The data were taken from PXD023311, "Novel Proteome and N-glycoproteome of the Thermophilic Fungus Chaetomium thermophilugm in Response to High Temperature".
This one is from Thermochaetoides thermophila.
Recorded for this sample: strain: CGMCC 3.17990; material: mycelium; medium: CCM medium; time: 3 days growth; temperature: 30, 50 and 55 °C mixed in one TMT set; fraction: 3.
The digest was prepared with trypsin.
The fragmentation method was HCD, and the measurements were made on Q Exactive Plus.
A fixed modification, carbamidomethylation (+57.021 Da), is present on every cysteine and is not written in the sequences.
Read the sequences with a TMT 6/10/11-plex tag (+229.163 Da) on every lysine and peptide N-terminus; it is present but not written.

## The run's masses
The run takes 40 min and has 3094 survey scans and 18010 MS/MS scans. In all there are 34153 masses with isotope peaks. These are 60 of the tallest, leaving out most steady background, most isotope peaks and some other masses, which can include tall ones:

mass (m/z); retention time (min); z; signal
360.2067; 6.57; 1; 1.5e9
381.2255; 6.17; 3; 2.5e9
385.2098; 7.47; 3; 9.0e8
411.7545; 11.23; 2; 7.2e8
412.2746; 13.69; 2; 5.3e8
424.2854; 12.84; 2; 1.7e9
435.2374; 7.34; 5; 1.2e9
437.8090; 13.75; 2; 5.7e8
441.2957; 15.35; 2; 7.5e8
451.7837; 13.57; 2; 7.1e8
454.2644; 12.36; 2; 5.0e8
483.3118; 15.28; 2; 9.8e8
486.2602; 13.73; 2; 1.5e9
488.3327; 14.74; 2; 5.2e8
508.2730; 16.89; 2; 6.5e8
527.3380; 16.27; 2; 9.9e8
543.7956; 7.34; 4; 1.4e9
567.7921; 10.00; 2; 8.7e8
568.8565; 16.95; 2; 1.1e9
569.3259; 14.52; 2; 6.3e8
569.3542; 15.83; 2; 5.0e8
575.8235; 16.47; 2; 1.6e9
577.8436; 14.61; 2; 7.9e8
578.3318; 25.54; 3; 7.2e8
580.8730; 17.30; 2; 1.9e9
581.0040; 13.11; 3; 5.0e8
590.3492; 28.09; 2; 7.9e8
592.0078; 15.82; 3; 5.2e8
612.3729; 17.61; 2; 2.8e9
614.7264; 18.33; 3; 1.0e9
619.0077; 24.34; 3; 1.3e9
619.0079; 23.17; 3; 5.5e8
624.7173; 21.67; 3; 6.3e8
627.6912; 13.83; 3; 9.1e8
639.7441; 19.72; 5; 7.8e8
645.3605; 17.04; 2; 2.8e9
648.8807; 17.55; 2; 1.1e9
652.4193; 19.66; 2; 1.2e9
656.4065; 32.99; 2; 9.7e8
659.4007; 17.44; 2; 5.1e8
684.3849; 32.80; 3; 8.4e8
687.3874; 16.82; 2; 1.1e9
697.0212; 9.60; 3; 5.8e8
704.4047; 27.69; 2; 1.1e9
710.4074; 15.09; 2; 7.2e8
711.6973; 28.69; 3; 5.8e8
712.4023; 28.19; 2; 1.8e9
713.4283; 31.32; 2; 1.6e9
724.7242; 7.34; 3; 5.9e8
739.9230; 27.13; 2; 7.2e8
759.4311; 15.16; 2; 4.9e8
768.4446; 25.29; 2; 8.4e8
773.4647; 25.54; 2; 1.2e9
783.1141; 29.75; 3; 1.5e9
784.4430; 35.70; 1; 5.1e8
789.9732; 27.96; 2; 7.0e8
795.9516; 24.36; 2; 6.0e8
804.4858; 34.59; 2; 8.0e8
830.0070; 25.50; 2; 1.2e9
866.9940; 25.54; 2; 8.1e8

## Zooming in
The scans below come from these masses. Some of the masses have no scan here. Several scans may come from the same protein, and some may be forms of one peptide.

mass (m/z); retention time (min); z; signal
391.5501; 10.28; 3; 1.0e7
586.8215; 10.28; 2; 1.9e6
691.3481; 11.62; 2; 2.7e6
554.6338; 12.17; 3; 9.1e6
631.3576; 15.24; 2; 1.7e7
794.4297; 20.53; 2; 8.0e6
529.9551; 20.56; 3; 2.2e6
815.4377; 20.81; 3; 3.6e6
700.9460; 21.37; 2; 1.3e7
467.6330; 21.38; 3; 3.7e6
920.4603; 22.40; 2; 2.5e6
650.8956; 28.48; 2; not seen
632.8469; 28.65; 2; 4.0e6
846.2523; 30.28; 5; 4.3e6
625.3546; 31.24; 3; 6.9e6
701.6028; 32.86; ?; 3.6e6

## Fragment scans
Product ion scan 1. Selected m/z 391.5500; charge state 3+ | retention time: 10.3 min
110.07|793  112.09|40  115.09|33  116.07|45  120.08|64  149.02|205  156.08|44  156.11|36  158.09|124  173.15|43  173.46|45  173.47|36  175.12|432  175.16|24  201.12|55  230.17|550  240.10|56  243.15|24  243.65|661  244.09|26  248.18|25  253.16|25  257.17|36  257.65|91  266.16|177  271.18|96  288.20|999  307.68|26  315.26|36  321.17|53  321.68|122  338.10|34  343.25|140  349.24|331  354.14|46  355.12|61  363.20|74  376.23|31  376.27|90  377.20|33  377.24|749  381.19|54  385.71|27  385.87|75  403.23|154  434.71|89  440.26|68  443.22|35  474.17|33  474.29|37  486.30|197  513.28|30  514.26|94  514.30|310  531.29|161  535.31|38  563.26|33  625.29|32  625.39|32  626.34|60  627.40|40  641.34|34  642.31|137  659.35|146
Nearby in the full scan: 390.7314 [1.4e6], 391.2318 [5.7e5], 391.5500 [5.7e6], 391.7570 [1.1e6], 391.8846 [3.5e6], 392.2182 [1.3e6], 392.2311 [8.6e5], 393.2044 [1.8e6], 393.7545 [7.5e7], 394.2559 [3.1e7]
Explained peaks: 110.07 = Imm-H; 112.09 = Imm-R-NH3; 120.08 = Imm-F; 158.09 = y1-NH3; 175.12 = y1; 230.17 = cleaved tag; 244.09 = internal-QD; 257.65 = b2²⁺; 271.18 = y2-NH3; 288.20 = y2; 321.17 = y5-H2O²⁺; 321.68 = b3²⁺; 349.24 = a1; 377.20 = b4-NH3²⁺; 377.24 = b1; 385.71 = b4²⁺; 385.87 = parent-NH3³⁺; 403.23 = y3; 434.71 = b5-NH3²⁺; 443.22 = b5²⁺; 486.30 = a2; 513.28 = y4-H2O; 514.26 = y4-NH3; 514.30 = b2; 531.29 = y4; 641.34 = y5-H2O; 642.31 = y5-NH3; 659.35 = y5
Likeliest peptide: FHQQDLR
Chance of being right: 99%
From: Protein MLP1 homolog (MLP1, G0SA56, Chaetomium thermophilum)

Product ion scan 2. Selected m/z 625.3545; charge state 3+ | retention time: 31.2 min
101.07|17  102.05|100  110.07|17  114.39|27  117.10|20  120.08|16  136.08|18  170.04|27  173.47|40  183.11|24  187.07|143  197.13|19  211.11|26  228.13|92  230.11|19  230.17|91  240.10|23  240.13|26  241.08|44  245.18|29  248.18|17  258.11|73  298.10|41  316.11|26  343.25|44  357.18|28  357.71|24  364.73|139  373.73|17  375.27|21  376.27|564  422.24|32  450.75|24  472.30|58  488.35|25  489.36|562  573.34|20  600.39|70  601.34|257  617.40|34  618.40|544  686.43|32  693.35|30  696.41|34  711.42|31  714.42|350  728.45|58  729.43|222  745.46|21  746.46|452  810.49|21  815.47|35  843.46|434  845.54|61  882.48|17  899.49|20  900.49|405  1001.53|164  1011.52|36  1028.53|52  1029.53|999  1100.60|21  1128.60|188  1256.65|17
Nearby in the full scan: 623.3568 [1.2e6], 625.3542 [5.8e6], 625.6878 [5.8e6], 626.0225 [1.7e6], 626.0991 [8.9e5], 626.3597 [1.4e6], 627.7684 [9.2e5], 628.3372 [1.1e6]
Explained peaks: 101.07 = Imm-Q; 102.05 = Imm-E; 187.07 = internal-EG; 228.13 = internal-VQ; 230.11 = internal-QE-CO; 230.17 = cleaved tag; 240.10 = internal-QE-H2O; 245.18 = y2²⁺; 258.11 = internal-QE; 298.10 = internal-EGE-H2O; 316.11 = internal-EGE; 343.25 = b1; 357.18 = internal-EVQ; 364.73 = y4-H2O²⁺; 373.73 = y4²⁺; 376.27 = y1; 472.30 = b2; 489.36 = y2; 573.34 = a3; 600.39 = y3-H2O; 601.34 = b3; 618.40 = y3; 686.43 = a4; 696.41 = b4-H2O; 714.42 = b4; 728.45 = y4-H2O; 729.43 = y4-NH3; 746.46 = y4; 815.47 = a5; 843.46 = b5; 882.48 = b6-H2O; 900.49 = b6; 1001.53 = a7; 1011.52 = b7-H2O; 1029.53 = b7; 1100.60 = a8; 1128.60 = b8; 1256.65 = b9
Likeliest peptide: IEELEGEVQELK
Chance of being right: 99%
From: Protein MLP1 homolog (MLP1, G0SA56, Chaetomium thermophilum)

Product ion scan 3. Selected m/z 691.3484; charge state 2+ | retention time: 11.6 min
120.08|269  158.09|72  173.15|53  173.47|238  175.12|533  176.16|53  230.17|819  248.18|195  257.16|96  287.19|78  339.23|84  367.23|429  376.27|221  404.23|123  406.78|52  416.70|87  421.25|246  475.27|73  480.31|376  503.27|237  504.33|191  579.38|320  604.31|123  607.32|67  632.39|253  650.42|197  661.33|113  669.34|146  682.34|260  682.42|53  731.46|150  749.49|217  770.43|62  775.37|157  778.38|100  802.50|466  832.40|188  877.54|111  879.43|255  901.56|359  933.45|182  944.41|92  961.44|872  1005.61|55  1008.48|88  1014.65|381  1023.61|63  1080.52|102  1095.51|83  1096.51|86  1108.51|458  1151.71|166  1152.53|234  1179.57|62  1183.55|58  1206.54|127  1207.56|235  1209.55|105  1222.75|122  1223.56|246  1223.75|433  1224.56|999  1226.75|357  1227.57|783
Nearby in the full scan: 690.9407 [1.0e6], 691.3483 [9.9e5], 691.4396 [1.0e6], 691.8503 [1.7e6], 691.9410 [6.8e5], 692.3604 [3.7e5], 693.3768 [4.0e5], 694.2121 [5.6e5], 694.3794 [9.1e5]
Explained peaks: 120.08 = Imm-F; 158.09 = y1-NH3; 175.12 = y1; 230.17 = cleaved tag; 257.16 = y2-NH3; 287.19 = b1; 404.23 = y3-NH3; 421.25 = y3; 475.27 = a3; 503.27 = b3; 604.31 = b4; 607.32 = y5; 661.33 = b5; 682.34 = parent-H2O²⁺; 775.37 = b6; 778.38 = y7; 832.40 = b7; 879.43 = y8; 933.45 = a8; 944.41 = b8-NH3; 961.44 = b8; 1008.48 = y9; 1080.52 = a9; 1095.51 = y10; 1096.51 = y10 13C; 1108.51 = b9
Likeliest peptide: GSETGNGEFVR
Chance of being right: 99%
From: Uncharacterized protein (CTHT_0004290, G0RZV0, Chaetomium thermophilum)

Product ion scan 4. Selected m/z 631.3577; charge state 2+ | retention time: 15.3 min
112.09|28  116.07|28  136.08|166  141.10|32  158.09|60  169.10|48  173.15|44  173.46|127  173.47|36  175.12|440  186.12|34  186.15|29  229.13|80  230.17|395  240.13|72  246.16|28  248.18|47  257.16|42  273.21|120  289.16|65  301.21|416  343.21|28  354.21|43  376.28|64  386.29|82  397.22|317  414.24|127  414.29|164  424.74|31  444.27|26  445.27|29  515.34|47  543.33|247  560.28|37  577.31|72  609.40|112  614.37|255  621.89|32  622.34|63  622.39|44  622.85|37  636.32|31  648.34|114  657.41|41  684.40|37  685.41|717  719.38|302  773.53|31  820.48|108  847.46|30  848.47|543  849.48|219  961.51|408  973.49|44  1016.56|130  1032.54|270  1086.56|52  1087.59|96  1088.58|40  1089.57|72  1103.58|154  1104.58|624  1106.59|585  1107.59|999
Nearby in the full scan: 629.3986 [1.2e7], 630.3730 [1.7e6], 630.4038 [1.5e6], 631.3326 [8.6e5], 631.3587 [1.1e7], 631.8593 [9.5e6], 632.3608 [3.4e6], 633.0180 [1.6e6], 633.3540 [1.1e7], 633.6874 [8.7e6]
Explained peaks: 112.09 = Imm-R-NH3; 136.08 = Imm-Y; 141.10 = internal-PA-CO; 158.09 = y1-NH3; 169.10 = internal-PA; 175.12 = y1; 229.13 = y2-NH3; 230.17 = cleaved tag; 240.13 = internal-PAA; 246.16 = y2; 273.21 = a1; 289.16 = y5²⁺; 301.21 = b1; 386.29 = a2; 397.22 = y4-NH3; 414.24 = y4; 414.29 = b2; 515.34 = a3; 543.33 = b3; 560.28 = y5-NH3; 577.31 = y5; 614.37 = b4; 648.34 = y6; 657.41 = a5; 685.41 = b5; 719.38 = y7; 820.48 = a6; 848.47 = b6; 961.51 = y9; 1016.56 = b8; 1087.59 = b9
Likeliest peptide: AIEAAYPAAR
Chance of being right: 99%
From: Putative recessive suppressor of secretory protein (CTHT_0073800, G0SHY3, Chaetomium thermophilum)

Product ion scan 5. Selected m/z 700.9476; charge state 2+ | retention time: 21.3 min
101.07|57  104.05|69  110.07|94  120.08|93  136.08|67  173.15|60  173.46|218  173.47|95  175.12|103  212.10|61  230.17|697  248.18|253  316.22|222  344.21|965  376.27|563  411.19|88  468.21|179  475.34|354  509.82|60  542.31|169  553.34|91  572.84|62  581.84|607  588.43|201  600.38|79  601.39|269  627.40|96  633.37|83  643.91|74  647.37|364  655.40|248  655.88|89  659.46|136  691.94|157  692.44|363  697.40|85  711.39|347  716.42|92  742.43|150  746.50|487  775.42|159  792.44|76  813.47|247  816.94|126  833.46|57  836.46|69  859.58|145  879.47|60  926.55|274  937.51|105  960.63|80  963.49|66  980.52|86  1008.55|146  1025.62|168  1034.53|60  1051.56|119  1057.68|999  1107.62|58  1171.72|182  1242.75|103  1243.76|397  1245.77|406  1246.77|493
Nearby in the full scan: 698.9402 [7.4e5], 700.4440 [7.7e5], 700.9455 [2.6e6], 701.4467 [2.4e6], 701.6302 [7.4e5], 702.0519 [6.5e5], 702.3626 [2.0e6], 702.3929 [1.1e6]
Explained peaks: 230.17 = cleaved tag; 316.22 = a1; 344.21 = b1; 376.27 = y1; 475.34 = y2; 542.31 = b3; 588.43 = y3; 627.40 = a4; 655.40 = b4; 659.46 = y4; 691.94 = parent-H2O²⁺; 692.44 = parent-NH3²⁺; 742.43 = b5; 746.50 = y5; 813.47 = b6; 859.58 = y6; 926.55 = b7; 960.63 = y7; 1025.62 = b8; 1057.68 = y8
Likeliest peptide: NPTISAIVK
Chance of being right: 99%
From: Protein MLP1 homolog (MLP1, G0SA56, Chaetomium thermophilum)

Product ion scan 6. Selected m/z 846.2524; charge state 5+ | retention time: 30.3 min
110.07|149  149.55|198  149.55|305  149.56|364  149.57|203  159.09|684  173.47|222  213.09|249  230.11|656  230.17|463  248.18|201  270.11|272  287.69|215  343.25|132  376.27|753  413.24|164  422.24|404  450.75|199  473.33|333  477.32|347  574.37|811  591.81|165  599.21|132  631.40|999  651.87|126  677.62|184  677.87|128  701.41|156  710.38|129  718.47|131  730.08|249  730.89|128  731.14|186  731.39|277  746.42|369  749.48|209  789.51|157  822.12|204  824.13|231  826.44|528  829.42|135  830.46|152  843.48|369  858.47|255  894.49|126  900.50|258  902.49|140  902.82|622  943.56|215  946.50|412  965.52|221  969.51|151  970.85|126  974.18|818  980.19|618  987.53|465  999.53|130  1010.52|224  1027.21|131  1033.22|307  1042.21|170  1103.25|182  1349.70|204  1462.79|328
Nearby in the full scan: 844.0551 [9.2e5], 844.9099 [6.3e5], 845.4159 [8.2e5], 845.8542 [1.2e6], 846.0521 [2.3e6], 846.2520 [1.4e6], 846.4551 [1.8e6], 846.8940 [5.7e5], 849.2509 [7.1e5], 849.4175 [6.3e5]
Explained peaks: 110.07 = Imm-H; 159.09 = Imm-W; 213.09 = internal-PD; 230.17 = cleaved tag; 270.11 = internal-GPD; 287.69 = y3²⁺; 343.25 = b1; 376.27 = y1; 413.24 = y6-H2O²⁺; 422.24 = y6²⁺; 450.75 = y7²⁺; 477.32 = y2; 574.37 = y3; 631.40 = y4; 718.47 = b4; 730.08 = b13³⁺; 746.42 = y5; 789.51 = b5; 822.12 = b15³⁺; 843.48 = y6; 858.47 = b11²⁺; 900.50 = y7; 902.82 = b17³⁺; 946.50 = b18³⁺; 969.51 = y8-H2O; 980.19 = b19³⁺; 987.53 = y8; 1042.21 = b20³⁺
Likeliest peptide: IIYVAHDDSKDKDFELEMTWISGPDGPTK isolated at M+3
Chance of being right: 99%
From: Proteasome subunit alpha type (CTHT_0059300, G0SD84, Chaetomium thermophilum)

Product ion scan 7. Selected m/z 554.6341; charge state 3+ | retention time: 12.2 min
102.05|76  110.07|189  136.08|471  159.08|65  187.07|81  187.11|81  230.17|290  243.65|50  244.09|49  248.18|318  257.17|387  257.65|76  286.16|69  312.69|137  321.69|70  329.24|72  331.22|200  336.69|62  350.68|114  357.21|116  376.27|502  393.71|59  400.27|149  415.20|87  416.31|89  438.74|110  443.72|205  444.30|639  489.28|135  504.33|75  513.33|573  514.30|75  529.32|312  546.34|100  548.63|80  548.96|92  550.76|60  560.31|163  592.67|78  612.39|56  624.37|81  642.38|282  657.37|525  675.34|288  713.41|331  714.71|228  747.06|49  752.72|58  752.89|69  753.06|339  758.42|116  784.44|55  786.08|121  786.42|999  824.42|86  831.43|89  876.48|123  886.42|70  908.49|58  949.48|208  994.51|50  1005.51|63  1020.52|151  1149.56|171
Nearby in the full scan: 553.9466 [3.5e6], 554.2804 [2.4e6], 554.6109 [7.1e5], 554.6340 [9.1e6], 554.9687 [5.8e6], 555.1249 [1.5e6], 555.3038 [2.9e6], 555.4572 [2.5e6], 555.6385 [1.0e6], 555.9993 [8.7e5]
Explained peaks: 102.05 = Imm-E; 110.07 = Imm-H; 136.08 = Imm-Y; 230.17 = cleaved tag; 257.17 = y2²⁺; 312.69 = y3-H2O²⁺; 321.69 = y3²⁺; 329.24 = b1; 357.21 = y4²⁺; 376.27 = y1; 400.27 = b2; 438.74 = y5²⁺; 513.33 = y2; 529.32 = b3; 548.63 = parent-H2O³⁺; 548.96 = parent-NH3³⁺; 624.37 = y3-H2O; 642.38 = y3; 657.37 = b4; 713.41 = y4; 758.42 = a5; 786.42 = b5; 876.48 = y5; 949.48 = b6; 1020.52 = b7; 1149.56 = b8
Likeliest peptide: VAEQEYAEHK
Chance of being right: 99%
From: Uncharacterized protein (CTHT_0004290, G0RZV0, Chaetomium thermophilum)
Probable second peptide in the scan: FHGEEGVDAGGVTR [z=3] - 489.28 = y5; 514.30 = b2; 560.31 = y6; 675.34 = y7; 831.43 = y9; 886.42 = b6

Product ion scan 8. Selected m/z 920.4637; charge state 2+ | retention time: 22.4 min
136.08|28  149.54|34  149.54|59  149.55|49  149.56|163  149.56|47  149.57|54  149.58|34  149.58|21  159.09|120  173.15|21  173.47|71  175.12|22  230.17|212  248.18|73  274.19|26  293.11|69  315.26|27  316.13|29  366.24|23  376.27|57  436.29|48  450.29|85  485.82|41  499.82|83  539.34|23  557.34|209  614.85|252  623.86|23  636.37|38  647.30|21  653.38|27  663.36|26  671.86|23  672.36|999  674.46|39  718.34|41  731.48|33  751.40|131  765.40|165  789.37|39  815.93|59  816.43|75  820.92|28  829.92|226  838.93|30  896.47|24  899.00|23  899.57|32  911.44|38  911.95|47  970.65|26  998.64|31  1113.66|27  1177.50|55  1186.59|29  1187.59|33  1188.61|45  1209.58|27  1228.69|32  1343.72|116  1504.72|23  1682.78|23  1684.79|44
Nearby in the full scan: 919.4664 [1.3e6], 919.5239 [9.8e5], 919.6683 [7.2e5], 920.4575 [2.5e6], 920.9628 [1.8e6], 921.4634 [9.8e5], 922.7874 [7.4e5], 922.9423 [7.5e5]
Explained peaks: 136.08 = Imm-Y; 159.09 = Imm-W; 230.17 = cleaved tag; 293.11 = y2-H2O; 316.13 = internal-WE; 499.82 = b6²⁺; 557.34 = b7²⁺; 614.85 = b8²⁺; 663.36 = b9-H2O²⁺; 672.36 = b9²⁺; 674.46 = b2; 731.48 = b3; 765.40 = b10²⁺; 820.92 = b11-H2O²⁺; 829.92 = b11²⁺; 899.57 = b5; 911.95 = parent-NH3²⁺; 970.65 = a6; 998.64 = b6; 1113.66 = b7; 1228.69 = b8; 1343.72 = b9
Likeliest peptide: SKGPAVDDDWEY
Chance of being right: 90%
From: DNA ligase (CTHT_0069830, G0SHF4, Chaetomium thermophilum)

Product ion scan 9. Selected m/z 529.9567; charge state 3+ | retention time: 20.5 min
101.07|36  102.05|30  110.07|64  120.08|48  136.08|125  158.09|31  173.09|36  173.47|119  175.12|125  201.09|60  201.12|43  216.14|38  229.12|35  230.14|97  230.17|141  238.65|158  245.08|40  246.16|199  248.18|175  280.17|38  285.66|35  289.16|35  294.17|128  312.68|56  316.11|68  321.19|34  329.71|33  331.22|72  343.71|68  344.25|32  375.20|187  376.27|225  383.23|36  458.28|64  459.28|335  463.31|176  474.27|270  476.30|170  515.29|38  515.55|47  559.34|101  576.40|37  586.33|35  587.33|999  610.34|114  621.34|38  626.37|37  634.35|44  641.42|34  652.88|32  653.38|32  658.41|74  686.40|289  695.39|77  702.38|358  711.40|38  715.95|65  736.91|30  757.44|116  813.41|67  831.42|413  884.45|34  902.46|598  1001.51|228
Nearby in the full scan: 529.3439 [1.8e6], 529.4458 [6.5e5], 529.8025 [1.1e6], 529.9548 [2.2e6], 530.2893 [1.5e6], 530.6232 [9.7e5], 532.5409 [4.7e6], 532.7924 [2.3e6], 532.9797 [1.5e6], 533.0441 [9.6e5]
Explained peaks: 101.07 = Imm-Q; 102.05 = Imm-E; 158.09 = y1-NH3; 173.09 = internal-AE-CO; 175.12 = y1; 201.09 = internal-AE; 201.12 = internal-DL-CO; 229.12 = internal-DL; 230.17 = cleaved tag; 245.08 = internal-ED; 246.16 = y2; 316.11 = internal-AED; 331.22 = b1; 375.20 = y3; 459.28 = b2; 474.27 = y4; 559.34 = a3; 587.33 = b3; 658.41 = a4; 686.40 = b4; 702.38 = y6; 757.44 = b5; 813.41 = y7-H2O; 831.42 = y7; 884.45 = y8-H2O; 902.46 = y8; 1001.51 = b7
Likeliest peptide: TQQVAEDLVEAR
Chance of being right: 99%
From: Protein MLP1 homolog (MLP1, G0SA56, Chaetomium thermophilum)

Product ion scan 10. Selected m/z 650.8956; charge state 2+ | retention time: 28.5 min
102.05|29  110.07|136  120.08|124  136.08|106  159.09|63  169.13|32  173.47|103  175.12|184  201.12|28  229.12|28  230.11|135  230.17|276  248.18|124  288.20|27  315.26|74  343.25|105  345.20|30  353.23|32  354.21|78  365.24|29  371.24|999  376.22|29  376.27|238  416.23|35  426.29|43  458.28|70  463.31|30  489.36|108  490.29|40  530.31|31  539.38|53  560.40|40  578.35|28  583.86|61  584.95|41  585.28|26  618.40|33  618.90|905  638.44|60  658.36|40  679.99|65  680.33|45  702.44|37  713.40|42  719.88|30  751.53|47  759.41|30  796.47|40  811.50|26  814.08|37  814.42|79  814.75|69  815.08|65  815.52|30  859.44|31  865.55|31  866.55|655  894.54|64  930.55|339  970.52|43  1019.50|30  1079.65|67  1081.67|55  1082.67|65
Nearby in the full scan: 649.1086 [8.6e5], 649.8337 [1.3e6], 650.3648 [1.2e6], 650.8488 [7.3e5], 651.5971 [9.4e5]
Explained peaks: 175.12 = y1; 230.17 = cleaved tag; 315.26 = a1; 343.25 = b1; 353.23 = y3-H2O; 354.21 = y3-NH3; 371.24 = y3; 426.29 = b2-CH4SO; 490.29 = b2; 539.38 = b3-CH4SO; 618.90 = parent-CH4SO²⁺; 638.44 = b4-CH4SO; 702.44 = b4; 751.53 = b5-CH4SO; 811.50 = y7; 815.52 = b5; 866.55 = b6-CH4SO; 894.54 = y8-CH4SO; 930.55 = b6
Likeliest peptide: LM[Oxidation]LVLDPVR
Chance of being right: 99%
From: glutamine--tRNA ligase (CTHT_0030930, G0S470, Chaetomium thermophilum)

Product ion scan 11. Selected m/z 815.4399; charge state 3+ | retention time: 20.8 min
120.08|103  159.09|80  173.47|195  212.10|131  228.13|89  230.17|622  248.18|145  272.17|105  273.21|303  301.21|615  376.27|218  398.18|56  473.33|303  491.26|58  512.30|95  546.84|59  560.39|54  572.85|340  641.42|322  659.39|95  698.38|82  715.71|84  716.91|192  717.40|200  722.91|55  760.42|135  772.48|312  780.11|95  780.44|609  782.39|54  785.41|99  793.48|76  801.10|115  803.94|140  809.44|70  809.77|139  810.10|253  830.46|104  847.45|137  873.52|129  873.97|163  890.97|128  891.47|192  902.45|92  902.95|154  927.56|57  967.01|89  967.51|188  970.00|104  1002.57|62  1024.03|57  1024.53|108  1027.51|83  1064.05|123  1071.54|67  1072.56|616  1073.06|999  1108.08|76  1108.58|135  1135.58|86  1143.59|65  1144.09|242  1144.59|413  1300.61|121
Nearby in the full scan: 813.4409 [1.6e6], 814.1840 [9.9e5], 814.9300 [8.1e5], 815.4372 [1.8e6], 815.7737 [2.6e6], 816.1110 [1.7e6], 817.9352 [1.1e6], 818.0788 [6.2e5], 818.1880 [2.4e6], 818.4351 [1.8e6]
Explained peaks: 120.08 = Imm-F; 159.09 = Imm-W; 230.17 = cleaved tag; 273.21 = a1; 301.21 = b1; 376.27 = y1; 398.18 = internal-PNW; 473.33 = y2; 512.30 = b3; 572.85 = y8²⁺; 641.42 = y4; 698.38 = b4; 722.91 = y11²⁺; 785.41 = b5; 809.44 = parent-H2O³⁺; 809.77 = parent-NH3³⁺; 810.10 = parent-NH3³⁺ 13C; 830.46 = y13²⁺; 873.97 = y14²⁺; 902.45 = b14²⁺; 902.95 = b14²⁺ 13C; 927.56 = y6-NH3; 967.01 = y15²⁺; 967.51 = y15²⁺ 13C; 1024.03 = y16²⁺; 1024.53 = y16²⁺ 13C; 1064.05 = y17-NH3²⁺; 1071.54 = b8; 1072.56 = y17²⁺; 1073.06 = y17²⁺ 13C; 1300.61 = b10
Likeliest peptide: APNWSTNANDTVFRPAPK
Chance of being right: 99%
From: Uncharacterized protein (CTHT_0004290, G0RZV0, Chaetomium thermophilum)

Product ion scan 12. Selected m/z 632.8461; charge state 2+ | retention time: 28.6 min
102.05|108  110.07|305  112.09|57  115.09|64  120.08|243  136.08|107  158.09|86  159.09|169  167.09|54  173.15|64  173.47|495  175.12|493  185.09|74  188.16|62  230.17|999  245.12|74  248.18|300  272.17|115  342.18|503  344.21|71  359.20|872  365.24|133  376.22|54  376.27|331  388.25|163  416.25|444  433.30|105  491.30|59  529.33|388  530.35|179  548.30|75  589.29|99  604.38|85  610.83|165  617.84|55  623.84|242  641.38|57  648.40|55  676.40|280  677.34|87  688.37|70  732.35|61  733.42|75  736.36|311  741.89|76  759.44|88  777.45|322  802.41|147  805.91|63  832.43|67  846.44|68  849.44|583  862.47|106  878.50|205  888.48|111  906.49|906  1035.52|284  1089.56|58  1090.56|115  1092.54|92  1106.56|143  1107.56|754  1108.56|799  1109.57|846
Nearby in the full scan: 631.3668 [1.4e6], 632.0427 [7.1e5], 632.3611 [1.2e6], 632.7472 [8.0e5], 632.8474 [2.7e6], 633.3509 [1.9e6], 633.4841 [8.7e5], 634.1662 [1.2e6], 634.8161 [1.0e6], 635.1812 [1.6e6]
Explained peaks: 102.05 = Imm-E; 112.09 = Imm-R-NH3; 120.08 = Imm-F; 158.09 = y1-NH3; 159.09 = Imm-W; 175.12 = y1; 185.09 = internal-PS; 230.17 = cleaved tag; 245.12 = y2-NH3; 342.18 = y3-NH3; 359.20 = y3; 388.25 = a1; 416.25 = b1; 529.33 = b2; 589.29 = y5; 623.84 = parent-H2O²⁺; 648.40 = a3; 676.40 = b3; 736.36 = y6; 759.44 = b4-H2O; 777.45 = b4; 832.43 = y7-NH3; 849.44 = y7; 878.50 = a5; 888.48 = b5-H2O; 906.49 = b5
Likeliest peptide: WLFTEPSR
Chance of being right: 99%
From: Beta-xylanase (CTHT_0039870, G0S8P5, Chaetomium thermophilum)

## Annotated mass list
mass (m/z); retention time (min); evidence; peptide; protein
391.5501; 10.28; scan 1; FHQQDLR; MLP1
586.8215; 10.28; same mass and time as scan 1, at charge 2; FHQQDLR; MLP1
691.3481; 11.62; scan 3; GSETGNGEFVR; Uncharacterized protein (G0RZV0)
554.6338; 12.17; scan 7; VAEQEYAEHK; Uncharacterized protein (G0RZV0)
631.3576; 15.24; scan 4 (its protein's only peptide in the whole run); AIEAAYPAAR; Putative recessive suppressor of secretory protein (G0SHY3) (rests on one peptide)
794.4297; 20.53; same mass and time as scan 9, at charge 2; TQQVAEDLVEAR; MLP1
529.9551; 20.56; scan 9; TQQVAEDLVEAR; MLP1
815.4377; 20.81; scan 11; APNWSTNANDTVFRPAPK; Uncharacterized protein (G0RZV0)
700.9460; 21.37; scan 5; NPTISAIVK; MLP1
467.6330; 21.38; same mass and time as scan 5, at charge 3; NPTISAIVK; MLP1
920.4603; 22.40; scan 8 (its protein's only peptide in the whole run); SKGPAVDDDWEY; DNA ligase (G0SHF4) (rests on one peptide)
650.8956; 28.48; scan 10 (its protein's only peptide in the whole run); LM[Oxidation]LVLDPVR; glutamine--tRNA ligase (G0S470) (rests on one peptide)
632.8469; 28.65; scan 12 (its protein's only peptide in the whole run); WLFTEPSR; Beta-xylanase (G0S8P5) (rests on one peptide)
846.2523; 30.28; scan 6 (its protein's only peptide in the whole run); IIYVAHDDSKDKDFELEMTWISGPDGPTK isolated at M+3; Proteasome subunit alpha type (G0SD84) (rests on one peptide)
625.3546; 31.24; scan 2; IEELEGEVQELK; MLP1
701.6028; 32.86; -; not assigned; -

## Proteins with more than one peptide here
- Scans 1, 2, 5 and 9: 4 peptides of Protein MLP1 homolog (MLP1, G0SA56, Chaetomium thermophilum). These scans cover residues 772-783, 960-971, 1089-1095 and 1719-1727 of its 2085 residues.
- Scans 3, 7 and 11: 3 peptides of Uncharacterized protein (CTHT_0004290, G0RZV0, Chaetomium thermophilum). These scans cover residues 112-129, 251-260 and 286-296 of its 330 residues.